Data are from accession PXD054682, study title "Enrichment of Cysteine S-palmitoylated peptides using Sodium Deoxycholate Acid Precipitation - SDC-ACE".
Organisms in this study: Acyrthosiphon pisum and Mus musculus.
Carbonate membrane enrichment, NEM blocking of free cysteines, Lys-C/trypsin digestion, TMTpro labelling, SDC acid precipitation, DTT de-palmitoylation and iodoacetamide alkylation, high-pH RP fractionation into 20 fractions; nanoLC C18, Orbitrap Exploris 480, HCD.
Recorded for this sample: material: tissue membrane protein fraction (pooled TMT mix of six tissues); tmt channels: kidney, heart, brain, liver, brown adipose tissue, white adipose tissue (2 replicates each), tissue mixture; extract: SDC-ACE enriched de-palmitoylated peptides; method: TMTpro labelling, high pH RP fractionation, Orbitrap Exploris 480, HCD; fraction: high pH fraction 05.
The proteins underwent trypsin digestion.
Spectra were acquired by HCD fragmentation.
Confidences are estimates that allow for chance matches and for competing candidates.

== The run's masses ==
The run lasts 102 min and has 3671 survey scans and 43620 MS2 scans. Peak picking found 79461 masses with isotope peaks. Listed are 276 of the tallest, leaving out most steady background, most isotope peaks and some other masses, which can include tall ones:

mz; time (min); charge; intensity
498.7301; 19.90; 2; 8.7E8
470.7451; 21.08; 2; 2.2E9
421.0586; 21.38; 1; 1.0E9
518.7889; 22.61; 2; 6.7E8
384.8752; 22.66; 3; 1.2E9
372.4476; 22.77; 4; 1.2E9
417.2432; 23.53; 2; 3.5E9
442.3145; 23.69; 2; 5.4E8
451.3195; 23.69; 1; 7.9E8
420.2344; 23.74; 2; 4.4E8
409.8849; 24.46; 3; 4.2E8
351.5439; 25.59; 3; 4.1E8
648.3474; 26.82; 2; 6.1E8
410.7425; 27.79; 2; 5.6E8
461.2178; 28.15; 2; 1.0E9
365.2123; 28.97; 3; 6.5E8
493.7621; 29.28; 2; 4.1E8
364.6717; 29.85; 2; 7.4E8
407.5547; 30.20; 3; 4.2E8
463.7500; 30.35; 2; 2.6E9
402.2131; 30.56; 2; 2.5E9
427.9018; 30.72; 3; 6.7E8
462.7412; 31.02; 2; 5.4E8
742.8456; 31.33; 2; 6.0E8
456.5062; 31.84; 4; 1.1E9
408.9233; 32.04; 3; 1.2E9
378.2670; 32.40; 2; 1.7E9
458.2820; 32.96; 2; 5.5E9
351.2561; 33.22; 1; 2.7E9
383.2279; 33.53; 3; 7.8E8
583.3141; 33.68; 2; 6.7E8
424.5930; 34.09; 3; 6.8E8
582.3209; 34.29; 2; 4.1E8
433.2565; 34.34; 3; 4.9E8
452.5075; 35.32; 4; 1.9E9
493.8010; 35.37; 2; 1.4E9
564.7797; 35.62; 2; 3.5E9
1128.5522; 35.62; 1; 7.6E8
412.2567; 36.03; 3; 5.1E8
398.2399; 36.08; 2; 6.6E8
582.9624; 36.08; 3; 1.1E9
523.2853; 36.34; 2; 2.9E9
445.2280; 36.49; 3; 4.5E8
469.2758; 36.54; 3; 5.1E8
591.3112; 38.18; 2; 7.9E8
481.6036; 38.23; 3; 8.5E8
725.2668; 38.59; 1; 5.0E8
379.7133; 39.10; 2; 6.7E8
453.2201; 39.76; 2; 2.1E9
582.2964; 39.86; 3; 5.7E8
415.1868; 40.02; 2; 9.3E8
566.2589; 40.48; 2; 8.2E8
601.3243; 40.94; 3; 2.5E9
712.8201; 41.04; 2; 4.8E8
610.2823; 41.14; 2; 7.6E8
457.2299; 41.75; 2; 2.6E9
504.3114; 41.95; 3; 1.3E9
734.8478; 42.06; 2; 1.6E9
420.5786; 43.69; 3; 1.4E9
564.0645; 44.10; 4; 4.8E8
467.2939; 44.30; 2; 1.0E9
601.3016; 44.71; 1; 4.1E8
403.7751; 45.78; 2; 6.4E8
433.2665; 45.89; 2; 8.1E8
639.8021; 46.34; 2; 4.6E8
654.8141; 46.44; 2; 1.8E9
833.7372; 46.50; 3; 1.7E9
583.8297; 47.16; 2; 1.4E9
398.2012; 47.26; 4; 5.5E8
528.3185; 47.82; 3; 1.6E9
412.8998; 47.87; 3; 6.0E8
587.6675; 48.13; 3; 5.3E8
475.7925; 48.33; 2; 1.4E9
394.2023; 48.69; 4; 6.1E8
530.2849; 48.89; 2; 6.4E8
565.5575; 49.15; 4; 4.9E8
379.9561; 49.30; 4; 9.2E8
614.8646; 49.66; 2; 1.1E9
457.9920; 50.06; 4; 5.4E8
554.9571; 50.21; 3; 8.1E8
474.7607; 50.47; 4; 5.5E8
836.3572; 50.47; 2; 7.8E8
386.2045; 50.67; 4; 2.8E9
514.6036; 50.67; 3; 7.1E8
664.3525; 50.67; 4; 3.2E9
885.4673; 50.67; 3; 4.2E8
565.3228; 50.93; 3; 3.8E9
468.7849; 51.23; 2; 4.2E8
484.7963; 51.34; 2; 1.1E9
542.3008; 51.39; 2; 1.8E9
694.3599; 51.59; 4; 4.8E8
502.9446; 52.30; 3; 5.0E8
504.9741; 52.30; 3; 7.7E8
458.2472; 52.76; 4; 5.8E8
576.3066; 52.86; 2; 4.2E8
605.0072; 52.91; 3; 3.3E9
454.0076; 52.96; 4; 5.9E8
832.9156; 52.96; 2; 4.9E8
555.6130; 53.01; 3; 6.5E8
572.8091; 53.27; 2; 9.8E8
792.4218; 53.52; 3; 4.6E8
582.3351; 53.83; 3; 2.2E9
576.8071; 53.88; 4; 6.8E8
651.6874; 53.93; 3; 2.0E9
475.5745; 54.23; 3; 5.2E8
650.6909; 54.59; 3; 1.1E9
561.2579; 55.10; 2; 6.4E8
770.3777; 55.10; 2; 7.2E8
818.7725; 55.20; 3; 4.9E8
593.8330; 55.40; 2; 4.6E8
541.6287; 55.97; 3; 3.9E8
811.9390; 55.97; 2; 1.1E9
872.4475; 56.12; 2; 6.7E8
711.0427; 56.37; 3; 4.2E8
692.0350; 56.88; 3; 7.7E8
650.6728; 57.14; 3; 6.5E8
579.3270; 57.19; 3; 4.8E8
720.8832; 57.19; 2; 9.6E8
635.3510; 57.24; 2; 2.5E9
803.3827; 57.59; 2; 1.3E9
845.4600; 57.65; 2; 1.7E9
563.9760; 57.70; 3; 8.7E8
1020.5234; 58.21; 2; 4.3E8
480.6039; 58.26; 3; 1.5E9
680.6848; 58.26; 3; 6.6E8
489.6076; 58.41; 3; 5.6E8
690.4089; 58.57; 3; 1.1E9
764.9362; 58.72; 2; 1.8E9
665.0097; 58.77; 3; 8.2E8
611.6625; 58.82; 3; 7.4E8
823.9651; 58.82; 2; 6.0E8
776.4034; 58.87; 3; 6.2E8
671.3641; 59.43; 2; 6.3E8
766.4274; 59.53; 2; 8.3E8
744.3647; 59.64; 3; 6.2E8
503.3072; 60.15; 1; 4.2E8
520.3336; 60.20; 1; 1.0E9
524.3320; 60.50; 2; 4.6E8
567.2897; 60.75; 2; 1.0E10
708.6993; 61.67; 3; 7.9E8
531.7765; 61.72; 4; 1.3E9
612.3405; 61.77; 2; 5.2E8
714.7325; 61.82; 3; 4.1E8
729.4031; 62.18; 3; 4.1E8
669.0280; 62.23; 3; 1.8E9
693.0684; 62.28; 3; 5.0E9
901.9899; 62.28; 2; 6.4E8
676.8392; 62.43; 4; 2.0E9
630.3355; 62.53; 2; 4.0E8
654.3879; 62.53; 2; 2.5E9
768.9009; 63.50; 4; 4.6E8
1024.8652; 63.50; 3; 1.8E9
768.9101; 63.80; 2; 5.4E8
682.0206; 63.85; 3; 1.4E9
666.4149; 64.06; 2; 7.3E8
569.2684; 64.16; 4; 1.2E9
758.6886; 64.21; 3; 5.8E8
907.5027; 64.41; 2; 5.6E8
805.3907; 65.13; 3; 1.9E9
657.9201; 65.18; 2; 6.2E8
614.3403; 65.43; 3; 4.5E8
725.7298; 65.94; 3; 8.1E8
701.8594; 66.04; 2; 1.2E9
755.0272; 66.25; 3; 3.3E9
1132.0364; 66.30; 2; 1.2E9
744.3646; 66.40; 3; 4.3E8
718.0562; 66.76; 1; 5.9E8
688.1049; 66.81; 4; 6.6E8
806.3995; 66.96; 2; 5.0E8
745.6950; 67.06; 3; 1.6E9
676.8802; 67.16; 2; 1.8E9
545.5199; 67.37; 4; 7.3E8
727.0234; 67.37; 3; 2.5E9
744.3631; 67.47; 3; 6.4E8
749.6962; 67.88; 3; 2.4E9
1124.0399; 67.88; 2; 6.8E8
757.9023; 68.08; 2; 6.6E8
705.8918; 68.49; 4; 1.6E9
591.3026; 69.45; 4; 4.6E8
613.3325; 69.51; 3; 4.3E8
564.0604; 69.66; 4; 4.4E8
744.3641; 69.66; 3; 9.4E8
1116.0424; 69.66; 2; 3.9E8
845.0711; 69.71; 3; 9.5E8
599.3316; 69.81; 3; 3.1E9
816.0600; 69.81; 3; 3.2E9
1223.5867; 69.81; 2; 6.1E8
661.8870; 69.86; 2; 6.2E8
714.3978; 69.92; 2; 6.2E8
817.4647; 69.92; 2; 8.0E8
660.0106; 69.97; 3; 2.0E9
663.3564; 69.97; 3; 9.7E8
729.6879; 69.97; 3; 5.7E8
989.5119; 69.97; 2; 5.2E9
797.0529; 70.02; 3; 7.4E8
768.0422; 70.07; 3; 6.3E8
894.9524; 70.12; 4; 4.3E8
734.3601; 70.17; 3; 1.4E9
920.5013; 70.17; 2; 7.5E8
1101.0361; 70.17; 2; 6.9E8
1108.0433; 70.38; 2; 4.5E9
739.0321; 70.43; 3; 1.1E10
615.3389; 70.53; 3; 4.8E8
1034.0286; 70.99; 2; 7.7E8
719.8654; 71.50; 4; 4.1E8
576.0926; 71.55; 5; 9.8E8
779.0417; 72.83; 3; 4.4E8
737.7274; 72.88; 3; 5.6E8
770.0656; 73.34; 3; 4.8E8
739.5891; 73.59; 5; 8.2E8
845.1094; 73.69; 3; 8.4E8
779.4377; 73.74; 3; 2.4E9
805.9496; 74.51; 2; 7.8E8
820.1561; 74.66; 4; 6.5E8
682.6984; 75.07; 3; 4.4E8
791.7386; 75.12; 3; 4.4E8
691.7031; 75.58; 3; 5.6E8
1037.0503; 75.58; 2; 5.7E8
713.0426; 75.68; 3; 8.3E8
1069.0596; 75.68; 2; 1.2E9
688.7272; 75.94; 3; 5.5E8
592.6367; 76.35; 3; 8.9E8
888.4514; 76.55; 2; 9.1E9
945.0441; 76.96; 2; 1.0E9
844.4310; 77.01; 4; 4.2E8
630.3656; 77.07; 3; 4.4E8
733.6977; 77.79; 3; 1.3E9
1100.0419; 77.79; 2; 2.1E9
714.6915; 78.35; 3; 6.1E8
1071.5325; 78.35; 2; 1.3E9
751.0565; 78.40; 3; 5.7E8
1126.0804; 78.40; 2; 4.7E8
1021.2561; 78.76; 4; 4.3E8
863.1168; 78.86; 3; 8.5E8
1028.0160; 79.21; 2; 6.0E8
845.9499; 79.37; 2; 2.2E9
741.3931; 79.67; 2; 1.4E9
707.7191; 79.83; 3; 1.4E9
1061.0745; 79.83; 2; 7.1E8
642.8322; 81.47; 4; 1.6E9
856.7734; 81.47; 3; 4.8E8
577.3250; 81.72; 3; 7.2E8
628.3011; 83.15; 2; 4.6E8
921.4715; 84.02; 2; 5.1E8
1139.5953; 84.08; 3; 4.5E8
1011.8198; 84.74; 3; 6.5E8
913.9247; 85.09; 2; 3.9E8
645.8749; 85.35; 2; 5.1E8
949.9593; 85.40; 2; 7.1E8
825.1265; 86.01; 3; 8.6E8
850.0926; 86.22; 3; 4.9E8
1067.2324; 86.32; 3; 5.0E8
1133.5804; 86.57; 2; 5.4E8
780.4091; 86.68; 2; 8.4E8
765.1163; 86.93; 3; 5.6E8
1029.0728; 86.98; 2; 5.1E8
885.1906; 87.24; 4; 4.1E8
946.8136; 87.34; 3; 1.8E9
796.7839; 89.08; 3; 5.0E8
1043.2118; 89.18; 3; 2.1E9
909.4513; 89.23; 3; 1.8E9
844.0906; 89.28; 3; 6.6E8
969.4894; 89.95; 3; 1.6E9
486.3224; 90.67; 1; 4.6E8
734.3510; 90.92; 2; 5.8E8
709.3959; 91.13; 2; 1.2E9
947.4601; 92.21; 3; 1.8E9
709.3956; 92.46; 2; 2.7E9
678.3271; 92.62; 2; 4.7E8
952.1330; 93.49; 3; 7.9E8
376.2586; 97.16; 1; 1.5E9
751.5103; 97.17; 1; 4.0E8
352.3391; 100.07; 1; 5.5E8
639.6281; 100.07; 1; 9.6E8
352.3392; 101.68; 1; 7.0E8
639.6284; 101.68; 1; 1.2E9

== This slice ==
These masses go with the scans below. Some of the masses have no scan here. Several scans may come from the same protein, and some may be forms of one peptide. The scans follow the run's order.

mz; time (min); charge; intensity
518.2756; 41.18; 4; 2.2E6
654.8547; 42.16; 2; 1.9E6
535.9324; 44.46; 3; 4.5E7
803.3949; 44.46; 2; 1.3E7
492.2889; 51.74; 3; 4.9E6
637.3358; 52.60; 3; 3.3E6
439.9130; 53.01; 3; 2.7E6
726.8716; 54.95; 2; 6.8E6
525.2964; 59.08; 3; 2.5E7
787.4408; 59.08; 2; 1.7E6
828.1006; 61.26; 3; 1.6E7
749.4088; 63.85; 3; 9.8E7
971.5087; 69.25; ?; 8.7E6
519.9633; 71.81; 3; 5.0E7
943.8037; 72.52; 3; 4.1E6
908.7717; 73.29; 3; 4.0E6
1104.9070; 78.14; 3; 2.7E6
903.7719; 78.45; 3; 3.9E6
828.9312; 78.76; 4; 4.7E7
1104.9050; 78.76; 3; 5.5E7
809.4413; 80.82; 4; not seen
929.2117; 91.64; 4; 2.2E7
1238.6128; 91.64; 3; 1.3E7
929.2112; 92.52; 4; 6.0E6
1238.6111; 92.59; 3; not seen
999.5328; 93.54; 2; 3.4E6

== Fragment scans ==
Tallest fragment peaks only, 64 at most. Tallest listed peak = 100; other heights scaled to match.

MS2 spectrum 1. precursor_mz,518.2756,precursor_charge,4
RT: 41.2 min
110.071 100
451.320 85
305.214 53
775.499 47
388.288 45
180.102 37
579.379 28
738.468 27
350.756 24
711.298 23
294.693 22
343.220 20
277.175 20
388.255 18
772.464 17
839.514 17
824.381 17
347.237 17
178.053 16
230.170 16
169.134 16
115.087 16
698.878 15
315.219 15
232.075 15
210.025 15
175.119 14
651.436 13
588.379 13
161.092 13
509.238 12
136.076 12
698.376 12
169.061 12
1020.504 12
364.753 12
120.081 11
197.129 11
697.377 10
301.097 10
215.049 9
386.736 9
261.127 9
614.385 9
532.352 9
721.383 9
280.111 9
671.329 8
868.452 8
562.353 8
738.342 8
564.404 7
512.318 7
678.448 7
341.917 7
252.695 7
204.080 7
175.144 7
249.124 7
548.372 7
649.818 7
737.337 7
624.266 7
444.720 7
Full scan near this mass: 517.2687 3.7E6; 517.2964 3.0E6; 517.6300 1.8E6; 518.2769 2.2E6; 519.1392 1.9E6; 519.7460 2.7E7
Proposed peptide: [TMTpro]-AC[Carbamidomethyl]C[Carbamidomethyl]FARVEPSHK[TMTpro]
Est. probability: 90%
Protein: Sarcoplasmic/endoplasmic reticulum calcium ATPase 1 (Atp2a1, Q8R429)
Annotated peaks:
110.071: imm. H
451.320: y1
305.214: cleaved tag
294.693: y2++
772.464: y4
588.379: y2
120.081: imm. F
386.736: y4++
649.818: b8++

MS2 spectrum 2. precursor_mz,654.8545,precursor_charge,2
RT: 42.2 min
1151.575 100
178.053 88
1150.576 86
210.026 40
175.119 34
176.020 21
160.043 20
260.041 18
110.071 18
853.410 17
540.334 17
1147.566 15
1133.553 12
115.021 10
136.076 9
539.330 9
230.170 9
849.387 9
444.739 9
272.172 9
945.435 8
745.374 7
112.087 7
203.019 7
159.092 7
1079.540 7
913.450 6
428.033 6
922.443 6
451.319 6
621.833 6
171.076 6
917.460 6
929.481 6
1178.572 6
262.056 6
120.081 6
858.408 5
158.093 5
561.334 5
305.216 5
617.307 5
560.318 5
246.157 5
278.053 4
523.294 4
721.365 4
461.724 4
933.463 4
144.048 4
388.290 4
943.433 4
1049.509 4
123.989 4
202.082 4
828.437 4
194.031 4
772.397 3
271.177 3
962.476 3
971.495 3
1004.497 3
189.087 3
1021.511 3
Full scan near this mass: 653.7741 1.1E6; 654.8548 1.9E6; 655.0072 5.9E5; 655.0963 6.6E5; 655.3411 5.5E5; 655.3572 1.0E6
Proposed peptide: [TMTpro]-ANAC[Carbamidomethyl]NSVIR
Est. probability: 90%
Protein: Sarcoplasmic/endoplasmic reticulum calcium ATPase 1 (Atp2a1, Q8R429)
Annotated peaks:
175.119: y1
112.087: imm. R-NH3
922.443: b6
158.093: y1-NH3
561.334: b3
305.216: cleaved tag
721.365: b4
933.463: y8
271.177: y2-NH3
1021.511: b7

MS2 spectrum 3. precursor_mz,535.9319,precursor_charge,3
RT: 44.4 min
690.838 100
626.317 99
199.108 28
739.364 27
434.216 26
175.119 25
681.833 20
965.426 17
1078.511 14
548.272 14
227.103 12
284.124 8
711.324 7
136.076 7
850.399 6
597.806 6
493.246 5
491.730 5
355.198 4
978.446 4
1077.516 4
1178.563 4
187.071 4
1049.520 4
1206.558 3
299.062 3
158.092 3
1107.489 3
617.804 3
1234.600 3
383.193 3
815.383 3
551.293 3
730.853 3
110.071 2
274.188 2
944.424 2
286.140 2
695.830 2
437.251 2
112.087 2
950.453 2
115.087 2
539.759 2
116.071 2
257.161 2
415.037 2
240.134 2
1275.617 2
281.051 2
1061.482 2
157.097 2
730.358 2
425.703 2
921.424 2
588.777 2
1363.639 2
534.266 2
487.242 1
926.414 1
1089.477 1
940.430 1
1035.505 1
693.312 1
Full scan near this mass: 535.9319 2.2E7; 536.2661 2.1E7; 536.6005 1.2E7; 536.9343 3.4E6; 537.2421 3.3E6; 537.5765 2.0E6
Proposed peptide: GAPEGVIDRC[Carbamidomethyl]NYVR
Est. probability: 99%
Protein: Sarcoplasmic/endoplasmic reticulum calcium ATPase 1 (Atp2a1, Q8R429)
Annotated peaks:
690.838: y11++
626.317: y10++
199.108: int(PE-CO)
739.364: b8
434.216: y6++
175.119: y1
681.833: y11-H2O++
965.426: y7-NH3
1078.511: y8-NH3
548.272: y8++
227.103: int(PE)
284.124: int(PEG)
711.324: y5
136.076: imm. Y
850.399: y6-NH3
597.806: y9++
493.246: b6-H2O
491.730: y7++
1077.516: y8-H2O
187.071: int(EG)
158.092: y1-NH3
617.804: y10-NH3++
1234.600: y10-NH3
383.193: int(PEGV)
551.293: y4
730.853: y12-NH3++
274.188: y2
286.140: int(EGV)
437.251: y3
112.087: imm. R-NH3
539.759: y8-NH3++
257.161: y2-NH3
157.097: int(GV)
730.358: y12-H2O++
425.703: y6-NH3++
1363.639: y11-NH3
534.266: y4-NH3

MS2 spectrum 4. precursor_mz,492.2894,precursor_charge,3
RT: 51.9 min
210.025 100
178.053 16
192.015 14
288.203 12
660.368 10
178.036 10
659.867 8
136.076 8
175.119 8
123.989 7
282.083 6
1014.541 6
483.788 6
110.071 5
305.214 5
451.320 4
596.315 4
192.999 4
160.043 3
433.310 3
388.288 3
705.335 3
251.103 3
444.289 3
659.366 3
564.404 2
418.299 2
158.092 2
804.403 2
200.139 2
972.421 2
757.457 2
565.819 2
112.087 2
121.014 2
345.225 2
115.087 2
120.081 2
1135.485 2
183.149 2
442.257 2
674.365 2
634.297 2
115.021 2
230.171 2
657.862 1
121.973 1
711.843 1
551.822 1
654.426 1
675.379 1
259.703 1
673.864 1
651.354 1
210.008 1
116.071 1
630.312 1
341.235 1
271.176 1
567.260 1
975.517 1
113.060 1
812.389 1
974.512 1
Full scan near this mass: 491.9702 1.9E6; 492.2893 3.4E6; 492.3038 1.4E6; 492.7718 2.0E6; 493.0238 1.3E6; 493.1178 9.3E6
Proposed peptide: [TMTpro]-RPIVAC[Carbamidomethyl]ELGR
Est. probability: 85%
Alternative assignments: another sequence or form [15%]
Protein: Replication termination factor 2 (Rtf2, Q99K95)
Annotated peaks:
175.119: y1
1014.541: y9
305.214: cleaved tag
705.335: y6
158.092: y1-NH3
804.403: y7
565.819: b7++
112.087: imm. R-NH3
345.225: y3
634.297: y5
654.426: b3-NH3
271.176: b2-NH3++

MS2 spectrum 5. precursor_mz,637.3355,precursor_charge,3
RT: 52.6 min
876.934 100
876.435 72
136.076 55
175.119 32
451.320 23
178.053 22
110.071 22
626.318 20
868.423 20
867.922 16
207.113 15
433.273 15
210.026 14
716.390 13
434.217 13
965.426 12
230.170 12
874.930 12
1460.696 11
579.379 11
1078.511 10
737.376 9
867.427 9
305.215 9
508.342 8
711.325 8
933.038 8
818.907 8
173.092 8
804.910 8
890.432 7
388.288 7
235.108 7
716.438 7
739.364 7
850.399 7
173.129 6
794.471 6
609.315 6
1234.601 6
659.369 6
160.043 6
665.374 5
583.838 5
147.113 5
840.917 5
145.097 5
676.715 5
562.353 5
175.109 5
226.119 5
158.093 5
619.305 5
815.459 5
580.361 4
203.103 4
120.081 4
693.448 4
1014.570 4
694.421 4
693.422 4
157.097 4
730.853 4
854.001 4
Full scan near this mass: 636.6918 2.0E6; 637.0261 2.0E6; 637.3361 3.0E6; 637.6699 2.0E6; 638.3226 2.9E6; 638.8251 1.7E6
Compared with scan 3, this peptide measures about 304.21 Da heavier. Shared peaks include scan 3's y1, y5, y6++ and y10++.
Proposed peptide: [TMTpro]-GAPEGVIDRC[Carbamidomethyl]NYVR
Est. probability: 99%
Protein: Sarcoplasmic/endoplasmic reticulum calcium ATPase 1 (Atp2a1, Q8R429)
Annotated peaks:
136.076: imm. Y
175.119: y1
626.318: y10++
433.273: b2
716.390: b5
434.217: y6++
965.426: y7-NH3
1460.696: y12-NH3
1078.511: y8-NH3
737.376: b11++
867.427: y6
305.215: cleaved tag
711.325: y5
818.907: b12++
739.364: y12++
850.399: y6-NH3
1234.601: y10-NH3
659.369: b4
158.093: y1-NH3
815.459: b6
730.853: y12-NH3++

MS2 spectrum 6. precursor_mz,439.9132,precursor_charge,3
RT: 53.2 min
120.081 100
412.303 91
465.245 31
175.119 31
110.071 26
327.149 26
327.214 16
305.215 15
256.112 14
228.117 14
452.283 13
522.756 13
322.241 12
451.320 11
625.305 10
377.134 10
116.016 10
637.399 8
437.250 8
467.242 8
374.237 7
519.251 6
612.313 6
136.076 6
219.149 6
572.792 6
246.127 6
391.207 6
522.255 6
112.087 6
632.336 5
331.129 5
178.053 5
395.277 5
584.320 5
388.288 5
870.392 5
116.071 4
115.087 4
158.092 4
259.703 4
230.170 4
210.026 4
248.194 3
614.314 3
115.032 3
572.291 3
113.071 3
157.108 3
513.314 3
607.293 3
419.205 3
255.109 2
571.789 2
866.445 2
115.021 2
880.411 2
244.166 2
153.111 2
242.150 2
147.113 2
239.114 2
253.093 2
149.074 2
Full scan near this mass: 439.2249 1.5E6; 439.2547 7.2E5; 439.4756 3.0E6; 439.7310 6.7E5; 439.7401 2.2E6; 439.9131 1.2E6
Proposed peptide: [TMTpro]-FPHLSQER
Est. probability: 90%
Protein: Large ribosomal subunit protein uL29m (Mrpl47, Q8K2Y7)
Annotated peaks:
120.081: imm. F
175.119: y1
110.071: imm. H
305.215: cleaved tag
452.283: b1
519.251: y4
112.087: imm. R-NH3
632.336: y5
158.092: y1-NH3
157.108: y1-H2O
866.445: y7

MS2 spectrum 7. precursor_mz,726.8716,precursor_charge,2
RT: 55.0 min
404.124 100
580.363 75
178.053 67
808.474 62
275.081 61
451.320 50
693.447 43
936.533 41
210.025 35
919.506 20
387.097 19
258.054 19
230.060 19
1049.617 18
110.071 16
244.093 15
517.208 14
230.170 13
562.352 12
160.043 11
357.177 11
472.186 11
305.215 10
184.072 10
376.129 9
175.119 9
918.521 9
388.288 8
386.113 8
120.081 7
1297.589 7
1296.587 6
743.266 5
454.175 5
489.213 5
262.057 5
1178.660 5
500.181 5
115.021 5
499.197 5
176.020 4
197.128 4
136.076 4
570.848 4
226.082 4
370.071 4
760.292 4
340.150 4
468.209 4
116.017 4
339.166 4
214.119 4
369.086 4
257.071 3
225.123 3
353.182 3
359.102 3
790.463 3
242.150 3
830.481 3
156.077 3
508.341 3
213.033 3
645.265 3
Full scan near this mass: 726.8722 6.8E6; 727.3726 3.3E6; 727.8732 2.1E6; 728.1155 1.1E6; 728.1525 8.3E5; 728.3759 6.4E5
Proposed peptide: C[Carbamidomethyl]NELQDIEK[TMTpro]
Est. probability: 99%
Protein: SWI/SNF-related matrix-associated actin-dependent regulator of chromatin subfamily A member 5 (Smarca5, Q91ZW3) (or a close relative)
Annotated peaks:
404.124: b3
580.363: y2
808.474: y4
275.081: b2
451.320: y1
693.447: y3
936.533: y5
919.506: y5-NH3
387.097: b3-NH3
258.054: b2-NH3
1049.617: y6
244.093: int(NE)
517.208: b4
562.352: y2-H2O
357.177: int(NEL)
305.215: cleaved tag
376.129: a3
918.521: y5-H2O
386.113: b3-H2O
743.266: b6-NH3
489.213: a4
1178.660: y7
500.181: b4-NH3
499.197: b4-H2O
226.082: int(NE-H2O)
760.292: b6
339.166: int(NEL-H2O)
257.071: b2-H2O
790.463: y4-H2O
242.150: int(LQ)
645.265: b5

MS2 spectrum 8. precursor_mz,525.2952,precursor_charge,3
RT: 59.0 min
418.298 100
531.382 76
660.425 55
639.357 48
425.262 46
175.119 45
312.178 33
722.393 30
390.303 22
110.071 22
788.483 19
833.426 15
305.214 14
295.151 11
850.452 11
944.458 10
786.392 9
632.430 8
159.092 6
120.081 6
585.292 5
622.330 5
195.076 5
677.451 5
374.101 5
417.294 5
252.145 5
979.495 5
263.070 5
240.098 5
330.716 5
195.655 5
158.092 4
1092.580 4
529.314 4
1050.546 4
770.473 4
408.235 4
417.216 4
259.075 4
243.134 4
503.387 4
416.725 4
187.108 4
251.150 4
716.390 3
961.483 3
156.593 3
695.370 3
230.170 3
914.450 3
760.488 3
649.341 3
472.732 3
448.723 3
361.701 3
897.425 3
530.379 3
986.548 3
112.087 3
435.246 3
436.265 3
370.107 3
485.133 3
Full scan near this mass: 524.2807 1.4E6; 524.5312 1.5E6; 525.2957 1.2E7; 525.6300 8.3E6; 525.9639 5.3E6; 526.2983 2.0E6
Proposed peptide: [TMTpro]-ILEQM[Oxidation]DVIHR
Est. probability: 99%
Protein: Dipeptidase 1 (Dpep1, P31428)
Annotated peaks:
418.298: b1
531.382: b2
660.425: b3
639.357: y5
425.262: y3
175.119: y1
312.178: y2
722.393: y6-CH4SO
390.303: a1
110.071: imm. H
788.483: b4
305.214: cleaved tag
295.151: y2-NH3
850.452: y7-CH4SO
786.392: y6
632.430: a3
622.330: y5-NH3
979.495: y8-CH4SO
263.070: int(M[Oxidation]D)
158.092: y1-NH3
1092.580: y9-CH4SO
1050.546: b6
770.473: b4-H2O
408.235: y3-NH3
243.134: int(LE)
503.387: a2
251.150: int(IH)
156.593: y2++
914.450: y7
760.488: a4
448.723: y7-H2O++
897.425: y7-NH3
986.548: b6-CH4SO
112.087: imm. R-NH3

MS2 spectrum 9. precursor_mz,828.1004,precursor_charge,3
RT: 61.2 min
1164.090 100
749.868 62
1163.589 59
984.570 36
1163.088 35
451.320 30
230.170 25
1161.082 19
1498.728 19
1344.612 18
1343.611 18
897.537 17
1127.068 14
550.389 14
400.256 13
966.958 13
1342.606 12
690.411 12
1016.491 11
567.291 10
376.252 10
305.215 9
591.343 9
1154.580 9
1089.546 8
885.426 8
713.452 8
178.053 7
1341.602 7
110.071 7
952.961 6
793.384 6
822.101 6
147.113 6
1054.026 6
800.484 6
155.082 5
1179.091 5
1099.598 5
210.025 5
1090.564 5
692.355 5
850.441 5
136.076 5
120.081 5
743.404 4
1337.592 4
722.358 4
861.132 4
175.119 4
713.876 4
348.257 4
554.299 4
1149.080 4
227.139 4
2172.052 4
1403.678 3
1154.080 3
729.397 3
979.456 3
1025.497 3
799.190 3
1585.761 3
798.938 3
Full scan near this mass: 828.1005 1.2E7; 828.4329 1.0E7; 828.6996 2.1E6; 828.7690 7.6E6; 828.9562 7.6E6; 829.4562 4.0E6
Proposed peptide: [TMTpro]-ATNVC[Carbamidomethyl]TRFEDSPSYVK[TMTpro]
Est. probability: 99%
Protein: SWI/SNF-related matrix-associated actin-dependent regulator of chromatin subfamily A member 5 (Smarca5, Q91ZW3)
Annotated peaks:
749.868: b10++
984.570: y6
451.320: y1
1498.728: b10
897.537: y5
550.389: y2
966.958: b14++
690.411: b4
1016.491: b15++
376.252: b1
305.215: cleaved tag
591.343: b3
885.426: b13++
713.452: y3
793.384: b11++
822.101: precursor-H2O+++
1054.026: y15++
800.484: y4
1099.598: y7
1090.564: b7-NH3
692.355: b9++
850.441: b5
136.076: imm. Y
120.081: imm. F
348.257: a1
554.299: b7++
1585.761: b11

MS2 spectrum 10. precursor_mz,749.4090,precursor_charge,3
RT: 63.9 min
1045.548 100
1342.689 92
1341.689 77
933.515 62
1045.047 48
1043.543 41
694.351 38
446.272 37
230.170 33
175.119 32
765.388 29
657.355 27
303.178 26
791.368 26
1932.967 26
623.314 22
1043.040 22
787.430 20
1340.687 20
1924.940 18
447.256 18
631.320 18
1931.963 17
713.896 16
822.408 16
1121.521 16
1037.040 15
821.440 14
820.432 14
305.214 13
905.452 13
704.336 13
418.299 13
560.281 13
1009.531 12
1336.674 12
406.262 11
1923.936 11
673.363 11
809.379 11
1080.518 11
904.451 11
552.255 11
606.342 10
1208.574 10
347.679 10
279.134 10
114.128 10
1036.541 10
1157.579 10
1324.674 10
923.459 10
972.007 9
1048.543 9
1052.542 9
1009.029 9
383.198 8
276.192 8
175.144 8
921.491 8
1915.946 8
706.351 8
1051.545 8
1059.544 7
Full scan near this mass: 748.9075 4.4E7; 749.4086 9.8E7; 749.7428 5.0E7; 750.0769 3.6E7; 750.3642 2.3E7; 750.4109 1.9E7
Proposed peptide: [TMTpro]-TAEK[TMTpro]C[Carbamidomethyl]DLFIQEGAR
Est. probability: 99%
Protein: Cytokine-like nuclear factor N-PAC (Glyr1, D3YYT1)
Annotated peaks:
933.515: y8
175.119: y1
657.355: b6++
303.178: y3
787.430: b8++
713.896: b7++
821.440: y7 isotope
820.432: y7
305.214: cleaved tag
560.281: y5
406.262: b1
673.363: y6
606.342: b3
1208.574: y10
1048.543: y9

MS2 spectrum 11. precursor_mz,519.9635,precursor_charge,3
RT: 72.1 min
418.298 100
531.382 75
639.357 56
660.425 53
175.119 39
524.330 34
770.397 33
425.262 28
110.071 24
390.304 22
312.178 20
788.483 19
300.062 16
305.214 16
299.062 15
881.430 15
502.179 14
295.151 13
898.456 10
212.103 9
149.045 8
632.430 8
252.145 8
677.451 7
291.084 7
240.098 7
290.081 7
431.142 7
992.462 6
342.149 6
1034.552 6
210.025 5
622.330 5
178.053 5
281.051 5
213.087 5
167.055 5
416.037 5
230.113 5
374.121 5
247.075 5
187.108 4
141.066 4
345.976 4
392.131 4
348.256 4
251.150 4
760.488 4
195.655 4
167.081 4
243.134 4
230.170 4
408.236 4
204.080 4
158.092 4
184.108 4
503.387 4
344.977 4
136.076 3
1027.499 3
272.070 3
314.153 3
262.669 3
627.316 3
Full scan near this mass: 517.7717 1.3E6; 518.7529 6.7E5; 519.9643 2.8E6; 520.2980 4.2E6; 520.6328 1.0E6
Against scan 8, this peptide measures about 16.00 Da lighter. Recurring here: that scan's b1, b2, b3, b4, y1, y2, y3 and y5. Moved by the same mass: scan 8's b6 to 1034.552, y6 to 770.397, y7 to 898.456.
Proposed peptide: [TMTpro]-ILEQMDVIHR
Est. probability: 99%
Protein: Dipeptidase 1 (Dpep1, P31428)
Annotated peaks:
418.298: b1
531.382: b2
639.357: y5
660.425: b3
175.119: y1
524.330: y4
770.397: y6
425.262: y3
110.071: imm. H
390.304: a1
312.178: y2
788.483: b4
305.214: cleaved tag
881.430: y7-NH3
295.151: y2-NH3
898.456: y7
632.430: a3
1034.552: b6
622.330: y5-NH3
247.075: int(MD)
251.150: int(IH)
760.488: a4
243.134: int(LE)
408.236: y3-NH3
158.092: y1-NH3
503.387: a2
1027.499: y8
262.669: y4++

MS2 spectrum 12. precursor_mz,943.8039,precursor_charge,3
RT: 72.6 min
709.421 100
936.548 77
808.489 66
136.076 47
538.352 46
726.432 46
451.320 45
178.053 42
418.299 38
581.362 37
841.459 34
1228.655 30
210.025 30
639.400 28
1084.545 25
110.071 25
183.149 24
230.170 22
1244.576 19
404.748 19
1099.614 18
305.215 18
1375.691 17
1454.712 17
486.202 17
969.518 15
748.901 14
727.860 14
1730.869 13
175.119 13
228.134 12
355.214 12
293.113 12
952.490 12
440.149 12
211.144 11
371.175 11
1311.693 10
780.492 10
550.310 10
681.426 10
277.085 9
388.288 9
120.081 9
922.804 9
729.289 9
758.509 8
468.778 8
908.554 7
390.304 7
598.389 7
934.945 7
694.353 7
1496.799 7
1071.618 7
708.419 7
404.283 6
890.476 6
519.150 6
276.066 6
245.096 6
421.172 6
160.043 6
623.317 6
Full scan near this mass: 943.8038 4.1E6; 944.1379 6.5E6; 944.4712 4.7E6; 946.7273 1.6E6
Proposed peptide: [TMTpro]-LYQVQYEM[Oxidation]PLC[Carbamidomethyl]DQDSTSK[TMTpro]
Est. probability: 99%
Protein: Synaptophysin-like protein 2 (Sypl2, O89104)
Annotated peaks:
709.421: b3
936.548: b5
808.489: b4
136.076: imm. Y
538.352: y2
726.432: y4
451.320: y1
418.299: b1
581.362: b2
841.459: y5
1228.655: b7
639.400: y3
1084.545: y7
183.149: int(PL-CO)
1244.576: y8
1099.614: b6
305.215: cleaved tag
1375.691: b8
1454.712: y10
486.202: int(PLC[Carbamidomethyl]D)
969.518: y6
727.860: y10++
228.134: int(QV)
293.113: int(YE)
952.490: y6-NH3
440.149: int(YEM[Oxidation])
211.144: int(PL)
371.175: int(PLC[Carbamidomethyl])
1311.693: b8-CH4SO
780.492: a4
681.426: a3
277.085: int(EM[Oxidation])
729.289: int(PLC[Carbamidomethyl]DQD)
908.554: a5
390.304: a1
1071.618: a6
708.419: y4-H2O
519.150: int(C[Carbamidomethyl]DQD)
276.066: int(C[Carbamidomethyl]D)
245.096: int(M[Oxidation]P)
421.172: int(QYE)

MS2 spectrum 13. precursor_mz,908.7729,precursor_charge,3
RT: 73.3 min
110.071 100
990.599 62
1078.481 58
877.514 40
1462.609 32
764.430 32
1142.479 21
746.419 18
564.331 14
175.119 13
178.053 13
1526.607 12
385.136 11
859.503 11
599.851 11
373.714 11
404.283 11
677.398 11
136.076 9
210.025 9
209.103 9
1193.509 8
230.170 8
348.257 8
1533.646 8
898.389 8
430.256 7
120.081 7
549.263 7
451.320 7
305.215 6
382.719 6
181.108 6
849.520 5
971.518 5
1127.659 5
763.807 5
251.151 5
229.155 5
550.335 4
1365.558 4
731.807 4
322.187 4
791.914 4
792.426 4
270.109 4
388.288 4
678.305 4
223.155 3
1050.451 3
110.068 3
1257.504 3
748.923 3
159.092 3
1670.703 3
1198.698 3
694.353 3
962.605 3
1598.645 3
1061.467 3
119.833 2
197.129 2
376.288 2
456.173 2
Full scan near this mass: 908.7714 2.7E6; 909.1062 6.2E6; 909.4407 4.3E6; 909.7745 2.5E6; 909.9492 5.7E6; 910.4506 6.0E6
Proposed peptide: [TMTpro]-VC[Carbamidomethyl]ISILHAPGDDPM[Oxidation]GYESSAER
Est. probability: 99%
Protein: Ubiquitin-conjugating enzyme E2 G2 (Ube2g2, P60605)
Annotated peaks:
110.071: imm. H
990.599: b6
1078.481: y10-CH4SO
877.514: b5
1462.609: y14-CH4SO
764.430: b4
1142.479: y10
746.419: b4-H2O
564.331: b7++
175.119: y1
1526.607: y14
385.136: int(PGDD)
859.503: b5-H2O
599.851: b8++
404.283: b1
677.398: b3
136.076: imm. Y
209.103: int(HA)
1193.509: y11-CH4SO
1533.646: y15-CH4SO
898.389: y8
549.263: y5
305.215: cleaved tag
181.108: int(HA-CO)
849.520: a5
1127.659: b7
763.807: y14++
251.151: int(LH)
1365.558: y13-CH4SO
731.807: y14-CH4SO++
322.187: int(LHA)
791.914: b12++
270.109: int(PGD)
678.305: y6
223.155: int(LH-CO)
1257.504: y11
1670.703: y16-CH4SO
1198.698: b8
962.605: a6
376.288: a1

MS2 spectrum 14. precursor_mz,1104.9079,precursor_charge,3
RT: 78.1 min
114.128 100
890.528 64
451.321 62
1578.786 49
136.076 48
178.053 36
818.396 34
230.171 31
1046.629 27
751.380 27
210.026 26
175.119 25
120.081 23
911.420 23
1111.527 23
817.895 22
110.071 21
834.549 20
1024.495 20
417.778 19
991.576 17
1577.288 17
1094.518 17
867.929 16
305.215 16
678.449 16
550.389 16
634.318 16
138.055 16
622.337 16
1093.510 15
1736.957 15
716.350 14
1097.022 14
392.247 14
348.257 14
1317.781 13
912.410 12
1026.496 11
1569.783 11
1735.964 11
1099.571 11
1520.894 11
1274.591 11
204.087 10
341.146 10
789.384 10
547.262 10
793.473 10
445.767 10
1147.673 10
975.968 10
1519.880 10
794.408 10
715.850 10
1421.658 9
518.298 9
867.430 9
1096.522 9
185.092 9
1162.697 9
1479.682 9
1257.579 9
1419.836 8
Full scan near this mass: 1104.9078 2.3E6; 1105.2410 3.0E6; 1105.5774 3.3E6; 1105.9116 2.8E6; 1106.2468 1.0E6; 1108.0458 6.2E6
Proposed peptide: [TMTpro]-STEEC[Carbamidomethyl]LSYFGVSETTGLTPDQVK[TMTpro]R
Est. probability: 99%
Protein: Sarcoplasmic/endoplasmic reticulum calcium ATPase 1 (Atp2a1, Q8R429)
Annotated peaks:
136.076: imm. Y
1046.629: y6
751.380: b4
175.119: y1
120.081: imm. F
911.420: b5
1111.527: b7
834.549: y4
1024.495: b6
417.778: y4++
1094.518: b7-H2O isotope
305.215: cleaved tag
622.337: b3
1093.510: b7-H2O
1736.957: y13 isotope
392.247: b1
1317.781: y9
1569.783: b23++
1735.964: y13
1520.894: y11 isotope
1274.591: b8
341.146: int(PDQ)
1147.673: y7
1519.880: y11
1421.658: b9

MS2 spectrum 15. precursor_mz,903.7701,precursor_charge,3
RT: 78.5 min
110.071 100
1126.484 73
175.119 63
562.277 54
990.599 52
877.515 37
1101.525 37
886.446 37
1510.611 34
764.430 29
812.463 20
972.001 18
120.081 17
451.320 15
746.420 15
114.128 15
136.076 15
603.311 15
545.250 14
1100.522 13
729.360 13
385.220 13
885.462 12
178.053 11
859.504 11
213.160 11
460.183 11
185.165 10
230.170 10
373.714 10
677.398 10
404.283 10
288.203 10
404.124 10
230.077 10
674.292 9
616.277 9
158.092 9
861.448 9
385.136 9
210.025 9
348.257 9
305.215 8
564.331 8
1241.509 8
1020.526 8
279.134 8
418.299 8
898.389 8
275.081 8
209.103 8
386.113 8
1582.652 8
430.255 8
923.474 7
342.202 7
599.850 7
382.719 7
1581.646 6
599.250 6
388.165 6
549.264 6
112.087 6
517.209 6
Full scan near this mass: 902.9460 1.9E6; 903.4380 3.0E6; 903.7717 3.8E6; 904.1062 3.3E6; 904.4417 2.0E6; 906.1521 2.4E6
Proposed peptide: [TMTpro]-VC[Carbamidomethyl]ISILHAPGDDPMGYESSAER via the M+1 peak
Est. probability: 99%
Protein: Ubiquitin-conjugating enzyme E2 G2 (Ube2g2, P60605)
Annotated peaks:
110.071: imm. H
1126.484: y10
175.119: y1
990.599: b6
877.515: b5
1510.611: y14
764.430: b4
746.420: b4-H2O
136.076: imm. Y
859.504: b5-H2O
677.398: b3
404.283: b1
158.092: y1-NH3
385.136: int(PGDD)
305.215: cleaved tag
564.331: b7++
1241.509: y11
898.389: y8
209.103: int(HA)
1582.652: y15 isotope
599.850: b8++
1581.646: y15
549.264: y5
112.087: imm. R-NH3

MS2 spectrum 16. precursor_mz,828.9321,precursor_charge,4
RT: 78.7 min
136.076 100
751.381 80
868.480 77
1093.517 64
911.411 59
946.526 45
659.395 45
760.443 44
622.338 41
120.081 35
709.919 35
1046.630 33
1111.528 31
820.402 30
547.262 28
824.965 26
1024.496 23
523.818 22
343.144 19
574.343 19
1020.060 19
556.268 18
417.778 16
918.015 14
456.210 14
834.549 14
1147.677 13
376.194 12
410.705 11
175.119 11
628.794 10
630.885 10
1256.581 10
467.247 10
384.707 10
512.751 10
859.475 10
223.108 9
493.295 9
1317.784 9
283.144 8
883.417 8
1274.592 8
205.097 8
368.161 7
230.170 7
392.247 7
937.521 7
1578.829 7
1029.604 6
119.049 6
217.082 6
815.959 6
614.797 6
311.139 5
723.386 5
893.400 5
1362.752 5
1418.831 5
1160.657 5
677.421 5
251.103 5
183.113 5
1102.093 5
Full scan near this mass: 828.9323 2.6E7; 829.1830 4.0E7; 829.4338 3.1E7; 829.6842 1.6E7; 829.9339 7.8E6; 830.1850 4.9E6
Same neutral mass as scan 14, at another charge. Shared peaks include scan 14's b7, b8, y1, y4, y4++, y6, y7 and y9.
Proposed peptide: [TMTpro]-STEEC[Carbamidomethyl]LSYFGVSETTGLTPDQVK[TMTpro]R
Est. probability: 99%
Protein: Sarcoplasmic/endoplasmic reticulum calcium ATPase 1 (Atp2a1, Q8R429)
Annotated peaks:
136.076: imm. Y
751.381: b4
868.480: y13++
1093.517: b7-H2O
911.411: b5
946.526: y15++
659.395: y9++
760.443: y11++
622.338: b3
120.081: imm. F
709.919: y10++
1046.630: y6
1111.528: b7
824.965: y12++
1024.496: b6
523.818: y6++
574.343: y7++
1020.060: y16++
417.778: y4++
918.015: y14++
834.549: y4
1147.677: y7
175.119: y1
630.885: y8++
1256.581: b8-H2O
859.475: y13-H2O++
223.108: int(SY-CO)
493.295: b2
1317.784: y9
283.144: int(YF-CO)
883.417: a5
1274.592: b8
205.097: int(FG)
368.161: int(YFG)
392.247: b1
937.521: y15-H2O++
1029.604: y6-NH3
217.082: int(SE)
815.959: y12-H2O++
311.139: int(YF)
723.386: a4
893.400: b5-H2O
1418.831: y10
251.103: int(SY)

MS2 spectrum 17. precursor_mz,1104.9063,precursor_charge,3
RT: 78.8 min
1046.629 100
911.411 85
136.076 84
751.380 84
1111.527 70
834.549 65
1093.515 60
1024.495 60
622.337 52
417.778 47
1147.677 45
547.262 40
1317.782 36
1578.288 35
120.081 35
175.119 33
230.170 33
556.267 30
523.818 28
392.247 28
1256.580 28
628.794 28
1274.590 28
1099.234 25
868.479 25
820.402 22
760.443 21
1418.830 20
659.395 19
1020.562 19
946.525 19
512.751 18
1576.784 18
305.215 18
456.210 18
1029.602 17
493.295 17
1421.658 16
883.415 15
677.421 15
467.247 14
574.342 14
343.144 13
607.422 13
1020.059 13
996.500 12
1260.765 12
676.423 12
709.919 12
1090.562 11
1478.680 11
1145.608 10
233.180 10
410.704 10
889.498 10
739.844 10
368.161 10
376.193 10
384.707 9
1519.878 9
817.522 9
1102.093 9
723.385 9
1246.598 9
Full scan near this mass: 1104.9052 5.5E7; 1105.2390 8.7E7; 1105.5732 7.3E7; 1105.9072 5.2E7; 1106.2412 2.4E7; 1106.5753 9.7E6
Same neutral mass as scan 16, in a different charge state and at about the same time. Shared peaks include that scan's y9, y9++, y10, y10++, y11++, y13++, y15++ and y16++.
Proposed peptide: [TMTpro]-STEEC[Carbamidomethyl]LSYFGVSETTGLTPDQVK[TMTpro]R
Est. probability: 99%
Protein: Sarcoplasmic/endoplasmic reticulum calcium ATPase 1 (Atp2a1, Q8R429)
Annotated peaks:
1046.629: y6
911.411: b5
136.076: imm. Y
751.380: b4
1111.527: b7
834.549: y4
1093.515: b7-H2O
1024.495: b6
622.337: b3
417.778: y4++
1147.677: y7
1317.782: y9
120.081: imm. F
175.119: y1
523.818: y6++
392.247: b1
1256.580: b8-H2O
1274.590: b8
1099.234: precursor-NH3+++
868.479: y13++
760.443: y11++
1418.830: y10
659.395: y9++
1020.562: y16++ isotope
946.525: y15++
305.215: cleaved tag
1029.602: y6-NH3
493.295: b2
1421.658: b9
883.415: a5
574.342: y7++
607.422: y2
1020.059: y16++
996.500: a6
1260.765: y8
709.919: y10++
1478.680: b10
368.161: int(YFG)
1519.878: y11
817.522: y4-NH3
723.385: a4
1246.598: a8

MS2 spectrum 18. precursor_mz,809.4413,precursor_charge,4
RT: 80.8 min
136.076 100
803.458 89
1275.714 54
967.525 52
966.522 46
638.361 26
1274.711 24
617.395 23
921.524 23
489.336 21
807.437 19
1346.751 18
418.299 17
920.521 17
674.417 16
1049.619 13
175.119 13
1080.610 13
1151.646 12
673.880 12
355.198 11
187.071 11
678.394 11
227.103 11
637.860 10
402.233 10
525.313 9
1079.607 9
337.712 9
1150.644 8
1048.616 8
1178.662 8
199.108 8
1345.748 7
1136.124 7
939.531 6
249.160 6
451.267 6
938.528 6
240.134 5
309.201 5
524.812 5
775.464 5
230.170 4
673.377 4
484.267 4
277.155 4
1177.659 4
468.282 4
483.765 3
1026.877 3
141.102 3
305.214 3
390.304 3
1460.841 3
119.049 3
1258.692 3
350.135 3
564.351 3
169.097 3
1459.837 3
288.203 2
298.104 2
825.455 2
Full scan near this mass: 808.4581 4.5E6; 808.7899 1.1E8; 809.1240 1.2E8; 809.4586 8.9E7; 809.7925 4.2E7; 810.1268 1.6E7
Proposed peptide: none found

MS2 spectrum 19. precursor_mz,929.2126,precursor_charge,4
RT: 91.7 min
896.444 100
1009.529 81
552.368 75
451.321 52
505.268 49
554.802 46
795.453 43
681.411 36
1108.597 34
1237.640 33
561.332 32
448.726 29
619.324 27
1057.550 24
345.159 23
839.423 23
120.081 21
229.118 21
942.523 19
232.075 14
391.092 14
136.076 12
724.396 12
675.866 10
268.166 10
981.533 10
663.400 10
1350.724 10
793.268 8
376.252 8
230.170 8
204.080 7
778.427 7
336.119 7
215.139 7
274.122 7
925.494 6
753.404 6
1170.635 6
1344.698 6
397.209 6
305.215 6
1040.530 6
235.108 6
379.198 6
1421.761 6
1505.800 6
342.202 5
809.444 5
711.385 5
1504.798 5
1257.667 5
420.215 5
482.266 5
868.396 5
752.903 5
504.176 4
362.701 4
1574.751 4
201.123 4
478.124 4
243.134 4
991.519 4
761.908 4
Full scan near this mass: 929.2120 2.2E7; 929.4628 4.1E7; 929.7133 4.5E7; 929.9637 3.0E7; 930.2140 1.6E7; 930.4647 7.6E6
Proposed peptide: [TMTpro]-AGQYDGLVELATIC[Carbamidomethyl]ALC[Carbamidomethyl]N[Deamidated]DSSLDFNETK[TMTpro]
Est. probability: 80%
Alternative assignments: [TMTpro]-AGQYDGLVELATIC[Carbamidomethyl]ALC[Carbamidomethyl]NDSSLDFNETK[TMTpro] via the M+1 peak [10%]
Protein: Sarcoplasmic/endoplasmic reticulum calcium ATPase 1 (Atp2a1, Q8R429)
Annotated peaks for the first candidate:
896.444: b6
1009.529: b7
552.368: y2
451.321: y1
795.453: y4
681.411: y3
1108.597: b8
1237.640: b9
561.332: b3
1057.550: y6
345.159: int(IC[Carbamidomethyl]A)
839.423: b5
120.081: imm. F
229.118: int(VE)
942.523: y5
232.075: int(C[Carbamidomethyl]A)
391.092: int(C[Carbamidomethyl]N[Deamidated]D)
136.076: imm. Y
724.396: b4
981.533: a7
663.400: y3-H2O
1350.724: b10
376.252: b1
204.080: int(C[Carbamidomethyl]A-CO)
778.427: y4-NH3
336.119: int(YDG)
215.139: int(TI)
274.122: int(IC[Carbamidomethyl])
925.494: y5-NH3
1170.635: y7
1344.698: y9
305.215: cleaved tag
1040.530: y6-NH3
1421.761: b11
1505.800: b12-H2O isotope
342.202: int(LVE)
1504.798: b12-H2O
1257.667: y8
504.176: int(LC[Carbamidomethyl]N[Deamidated]D)
1574.751: y11
201.123: int(SL)
478.124: int(C[Carbamidomethyl]N[Deamidated]DS)
243.134: int(EL)
991.519: b7-H2O

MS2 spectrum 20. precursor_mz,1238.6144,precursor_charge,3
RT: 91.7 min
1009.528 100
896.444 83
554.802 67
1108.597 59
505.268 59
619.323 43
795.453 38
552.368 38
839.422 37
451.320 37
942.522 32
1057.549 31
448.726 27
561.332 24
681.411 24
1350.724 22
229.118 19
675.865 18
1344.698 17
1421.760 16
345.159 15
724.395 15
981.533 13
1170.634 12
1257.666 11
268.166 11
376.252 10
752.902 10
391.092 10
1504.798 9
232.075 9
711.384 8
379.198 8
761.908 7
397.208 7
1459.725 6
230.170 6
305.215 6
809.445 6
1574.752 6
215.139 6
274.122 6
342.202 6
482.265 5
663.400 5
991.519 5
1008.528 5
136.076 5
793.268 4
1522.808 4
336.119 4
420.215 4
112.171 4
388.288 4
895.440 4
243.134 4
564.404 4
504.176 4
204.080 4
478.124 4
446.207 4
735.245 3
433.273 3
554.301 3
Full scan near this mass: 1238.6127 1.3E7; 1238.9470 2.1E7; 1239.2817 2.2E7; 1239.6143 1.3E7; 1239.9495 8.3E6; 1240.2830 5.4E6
Proposed peptide: [TMTpro]-AGQYDGLVELATIC[Carbamidomethyl]ALC[Carbamidomethyl]N[Deamidated]DSSLDFNETK[TMTpro]
Est. probability: 85%
Alternative assignments: another sequence or form [15%]
Protein: Sarcoplasmic/endoplasmic reticulum calcium ATPase 1 (Atp2a1, Q8R429)
Annotated peaks:
1009.528: b7
896.444: b6
1108.597: b8
795.453: y4
552.368: y2
839.422: b5
451.320: y1
942.522: y5
1057.549: y6
561.332: b3
681.411: y3
1350.724: b10
229.118: int(VE)
1344.698: y9
1421.760: b11
345.159: int(IC[Carbamidomethyl]A)
724.395: b4
981.533: a7
1170.634: y7
1257.666: y8
376.252: b1
391.092: int(C[Carbamidomethyl]N[Deamidated]D)
1504.798: b12-H2O
232.075: int(C[Carbamidomethyl]A)
1459.725: y10
305.215: cleaved tag
1574.752: y11
215.139: int(TI)
274.122: int(IC[Carbamidomethyl])
342.202: int(LVE)
663.400: y3-H2O
991.519: b7-H2O
136.076: imm. Y
1522.808: b12
336.119: int(YDG)
243.134: int(EL)
504.176: int(LC[Carbamidomethyl]N[Deamidated]D)
204.080: int(C[Carbamidomethyl]A-CO)
478.124: int(C[Carbamidomethyl]N[Deamidated]DS)
446.207: int(ATIC[Carbamidomethyl])
433.273: b2

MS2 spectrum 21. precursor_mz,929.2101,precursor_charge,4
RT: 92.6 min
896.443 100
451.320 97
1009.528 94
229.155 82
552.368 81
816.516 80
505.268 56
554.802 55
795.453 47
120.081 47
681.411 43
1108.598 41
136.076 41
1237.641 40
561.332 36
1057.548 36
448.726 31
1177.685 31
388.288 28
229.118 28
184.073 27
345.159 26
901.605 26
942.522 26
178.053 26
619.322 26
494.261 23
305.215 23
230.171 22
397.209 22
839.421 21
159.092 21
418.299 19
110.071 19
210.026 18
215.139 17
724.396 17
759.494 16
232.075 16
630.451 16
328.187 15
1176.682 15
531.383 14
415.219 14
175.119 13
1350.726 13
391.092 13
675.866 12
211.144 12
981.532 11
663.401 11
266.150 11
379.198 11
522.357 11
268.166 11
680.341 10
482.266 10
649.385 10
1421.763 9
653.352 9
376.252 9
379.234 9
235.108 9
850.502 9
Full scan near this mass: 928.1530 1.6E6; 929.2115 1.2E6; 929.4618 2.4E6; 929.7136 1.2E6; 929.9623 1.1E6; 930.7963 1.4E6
The same neutral mass as scan 20, at another charge. Recurring here: scan 20's b10, b11, y1, y2, y3, y4, y5 and y6.
Proposed peptide: [TMTpro]-AGQYDGLVELATIC[Carbamidomethyl]ALC[Carbamidomethyl]N[Deamidated]DSSLDFNETK[TMTpro]
Est. probability: 85%
Alternative assignments: another sequence or form [15%]
Protein: Sarcoplasmic/endoplasmic reticulum calcium ATPase 1 (Atp2a1, Q8R429)
Annotated peaks:
896.443: b6
451.320: y1
1009.528: b7
552.368: y2
795.453: y4
120.081: imm. F
681.411: y3
1108.598: b8
136.076: imm. Y
1237.641: b9
561.332: b3
1057.548: y6
229.118: int(VE)
345.159: int(IC[Carbamidomethyl]A)
942.522: y5
305.215: cleaved tag
839.421: b5
215.139: int(TI)
724.396: b4
232.075: int(C[Carbamidomethyl]A)
415.219: int(ELAT)
1350.726: b10
391.092: int(C[Carbamidomethyl]N[Deamidated]D)
981.532: a7
663.401: y3-H2O
1421.763: b11
376.252: b1

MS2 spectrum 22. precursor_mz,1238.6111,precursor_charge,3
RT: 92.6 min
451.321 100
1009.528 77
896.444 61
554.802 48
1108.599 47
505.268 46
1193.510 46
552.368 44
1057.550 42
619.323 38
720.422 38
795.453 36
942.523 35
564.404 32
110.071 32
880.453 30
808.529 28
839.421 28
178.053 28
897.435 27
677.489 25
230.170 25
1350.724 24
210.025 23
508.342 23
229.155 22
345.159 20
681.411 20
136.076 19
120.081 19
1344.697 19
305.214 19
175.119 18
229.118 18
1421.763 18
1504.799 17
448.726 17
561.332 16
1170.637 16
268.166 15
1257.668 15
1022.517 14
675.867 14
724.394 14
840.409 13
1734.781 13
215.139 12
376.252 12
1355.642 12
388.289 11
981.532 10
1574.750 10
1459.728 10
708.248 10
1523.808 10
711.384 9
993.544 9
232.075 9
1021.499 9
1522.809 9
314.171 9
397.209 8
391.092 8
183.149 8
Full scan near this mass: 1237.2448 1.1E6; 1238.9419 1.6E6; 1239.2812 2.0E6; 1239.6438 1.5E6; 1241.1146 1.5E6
Same neutral mass as scan 21, at another charge and at about the same time. Recurring here: scan 21's b10, b11, y1, y2, y3, y4, y5 and y6.
Proposed peptide: [TMTpro]-AGQYDGLVELATIC[Carbamidomethyl]ALC[Carbamidomethyl]N[Deamidated]DSSLDFNETK[TMTpro]
Est. probability: 90%
Protein: Sarcoplasmic/endoplasmic reticulum calcium ATPase 1 (Atp2a1, Q8R429)
Annotated peaks:
451.321: y1
1009.528: b7
896.444: b6
1108.599: b8
552.368: y2
1057.550: y6
795.453: y4
942.523: y5
839.421: b5
1350.724: b10
345.159: int(IC[Carbamidomethyl]A)
681.411: y3
136.076: imm. Y
120.081: imm. F
1344.697: y9
305.214: cleaved tag
229.118: int(VE)
1421.763: b11
1504.799: b12-H2O
561.332: b3
1170.637: y7
1257.668: y8
724.394: b4
1734.781: y12
215.139: int(TI)
376.252: b1
981.532: a7
1574.750: y11
1459.728: y10
1523.808: b12 isotope
232.075: int(C[Carbamidomethyl]A)
1522.809: b12
314.171: int(ELA)
391.092: int(C[Carbamidomethyl]N[Deamidated]D)

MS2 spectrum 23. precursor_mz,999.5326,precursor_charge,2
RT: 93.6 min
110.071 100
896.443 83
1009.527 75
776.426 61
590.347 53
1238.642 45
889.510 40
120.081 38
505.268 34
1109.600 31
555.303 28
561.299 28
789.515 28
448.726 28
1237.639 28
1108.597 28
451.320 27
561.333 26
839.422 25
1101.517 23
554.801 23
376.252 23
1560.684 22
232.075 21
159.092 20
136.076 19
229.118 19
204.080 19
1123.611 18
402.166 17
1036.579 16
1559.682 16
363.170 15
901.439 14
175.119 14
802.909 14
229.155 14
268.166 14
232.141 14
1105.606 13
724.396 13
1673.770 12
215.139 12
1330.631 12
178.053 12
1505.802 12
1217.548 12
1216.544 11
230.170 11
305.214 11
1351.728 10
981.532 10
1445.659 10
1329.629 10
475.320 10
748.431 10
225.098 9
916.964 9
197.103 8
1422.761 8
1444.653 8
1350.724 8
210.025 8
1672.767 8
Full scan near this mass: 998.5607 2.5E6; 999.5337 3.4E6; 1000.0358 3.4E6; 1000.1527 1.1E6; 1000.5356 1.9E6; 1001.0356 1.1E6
Compared with scan 21, the neutral mass is about 1715.76 Da lighter. Recurring here: scan 21's b3, b4, b5, b6, b7, b8, b9 and b10.
Proposed peptide: [TMTpro]-AGQYDGLVELATIC[Carbamidomethyl]AL
Est. probability: 99%
Protein: Sarcoplasmic/endoplasmic reticulum calcium ATPase 1 (Atp2a1, Q8R429)
Annotated peaks:
896.443: b6
1009.527: b7
1109.600: b8 isotope
1237.639: b9
1108.597: b8
561.333: b3
839.422: b5
376.252: b1
136.076: imm. Y
363.170: y3
724.396: b4
305.214: cleaved tag
1351.728: b10 isotope
981.532: a7
1350.724: b10

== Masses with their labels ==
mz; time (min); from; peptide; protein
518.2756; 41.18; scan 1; [TMTpro]-AC[Carbamidomethyl]C[Carbamidomethyl]FARVEPSHK[TMTpro]; Atp2a1
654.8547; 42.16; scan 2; [TMTpro]-ANAC[Carbamidomethyl]NSVIR; Atp2a1
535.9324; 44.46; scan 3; GAPEGVIDRC[Carbamidomethyl]NYVR; Atp2a1
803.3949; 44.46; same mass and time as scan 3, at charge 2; GAPEGVIDRC[Carbamidomethyl]NYVR; Atp2a1
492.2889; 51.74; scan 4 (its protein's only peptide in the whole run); [TMTpro]-RPIVAC[Carbamidomethyl]ELGR; Rtf2 (rests on one peptide)
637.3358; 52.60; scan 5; [TMTpro]-GAPEGVIDRC[Carbamidomethyl]NYVR; Atp2a1
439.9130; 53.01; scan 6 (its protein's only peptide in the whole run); [TMTpro]-FPHLSQER; Mrpl47 (rests on one peptide)
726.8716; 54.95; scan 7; C[Carbamidomethyl]NELQDIEK[TMTpro]; Smarca5 (or a close relative)
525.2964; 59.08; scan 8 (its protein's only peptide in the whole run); [TMTpro]-ILEQM[Oxidation]DVIHR; Dpep1 (rests on one peptide)
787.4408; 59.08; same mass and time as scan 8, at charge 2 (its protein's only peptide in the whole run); [TMTpro]-ILEQM[Oxidation]DVIHR; Dpep1 (rests on one peptide)
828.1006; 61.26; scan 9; [TMTpro]-ATNVC[Carbamidomethyl]TRFEDSPSYVK[TMTpro]; Smarca5
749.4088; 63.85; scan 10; [TMTpro]-TAEK[TMTpro]C[Carbamidomethyl]DLFIQEGAR; Glyr1
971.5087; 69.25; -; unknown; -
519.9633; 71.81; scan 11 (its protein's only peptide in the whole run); [TMTpro]-ILEQMDVIHR; Dpep1 (rests on one peptide)
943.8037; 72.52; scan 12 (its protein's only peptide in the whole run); [TMTpro]-LYQVQYEM[Oxidation]PLC[Carbamidomethyl]DQDSTSK[TMTpro]; Sypl2 (rests on one peptide)
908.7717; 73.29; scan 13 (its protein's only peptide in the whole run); [TMTpro]-VC[Carbamidomethyl]ISILHAPGDDPM[Oxidation]GYESSAER; Ube2g2 (rests on one peptide)
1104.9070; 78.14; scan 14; [TMTpro]-STEEC[Carbamidomethyl]LSYFGVSETTGLTPDQVK[TMTpro]R; Atp2a1
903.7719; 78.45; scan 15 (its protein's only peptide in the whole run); [TMTpro]-VC[Carbamidomethyl]ISILHAPGDDPMGYESSAER via the M+1 peak; Ube2g2 (rests on one peptide)
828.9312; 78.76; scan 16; [TMTpro]-STEEC[Carbamidomethyl]LSYFGVSETTGLTPDQVK[TMTpro]R; Atp2a1
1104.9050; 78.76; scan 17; [TMTpro]-STEEC[Carbamidomethyl]LSYFGVSETTGLTPDQVK[TMTpro]R; Atp2a1
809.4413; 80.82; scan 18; unknown; -
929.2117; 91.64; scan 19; [TMTpro]-AGQYDGLVELATIC[Carbamidomethyl]ALC[Carbamidomethyl]N[Deamidated]DSSLDFNETK[TMTpro] (uncertain); Atp2a1
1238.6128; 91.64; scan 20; [TMTpro]-AGQYDGLVELATIC[Carbamidomethyl]ALC[Carbamidomethyl]N[Deamidated]DSSLDFNETK[TMTpro]; Atp2a1
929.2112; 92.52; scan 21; [TMTpro]-AGQYDGLVELATIC[Carbamidomethyl]ALC[Carbamidomethyl]N[Deamidated]DSSLDFNETK[TMTpro]; Atp2a1
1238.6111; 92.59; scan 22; [TMTpro]-AGQYDGLVELATIC[Carbamidomethyl]ALC[Carbamidomethyl]N[Deamidated]DSSLDFNETK[TMTpro]; Atp2a1
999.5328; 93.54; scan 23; [TMTpro]-AGQYDGLVELATIC[Carbamidomethyl]AL; Atp2a1

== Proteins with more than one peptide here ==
- Scans 1, 2, 3, 5, 14, 16, 17, 19, 20, 21, 22 and 23: 6 peptides of Sarcoplasmic/endoplasmic reticulum calcium ATPase 1 (Atp2a1, Q8R429). These scans cover residues 8-31, 404-431, 468-476, 516-529 and 673-684 of its 994 residues.
- Scans 7 and 9: 2 peptides of SWI/SNF-related matrix-associated actin-dependent regulator of chromatin subfamily A member 5 (Smarca5, Q91ZW3). These scans cover residues 160-175 and 890-898 of its 1051 residues. 1 of the peptides could also come from a close relative.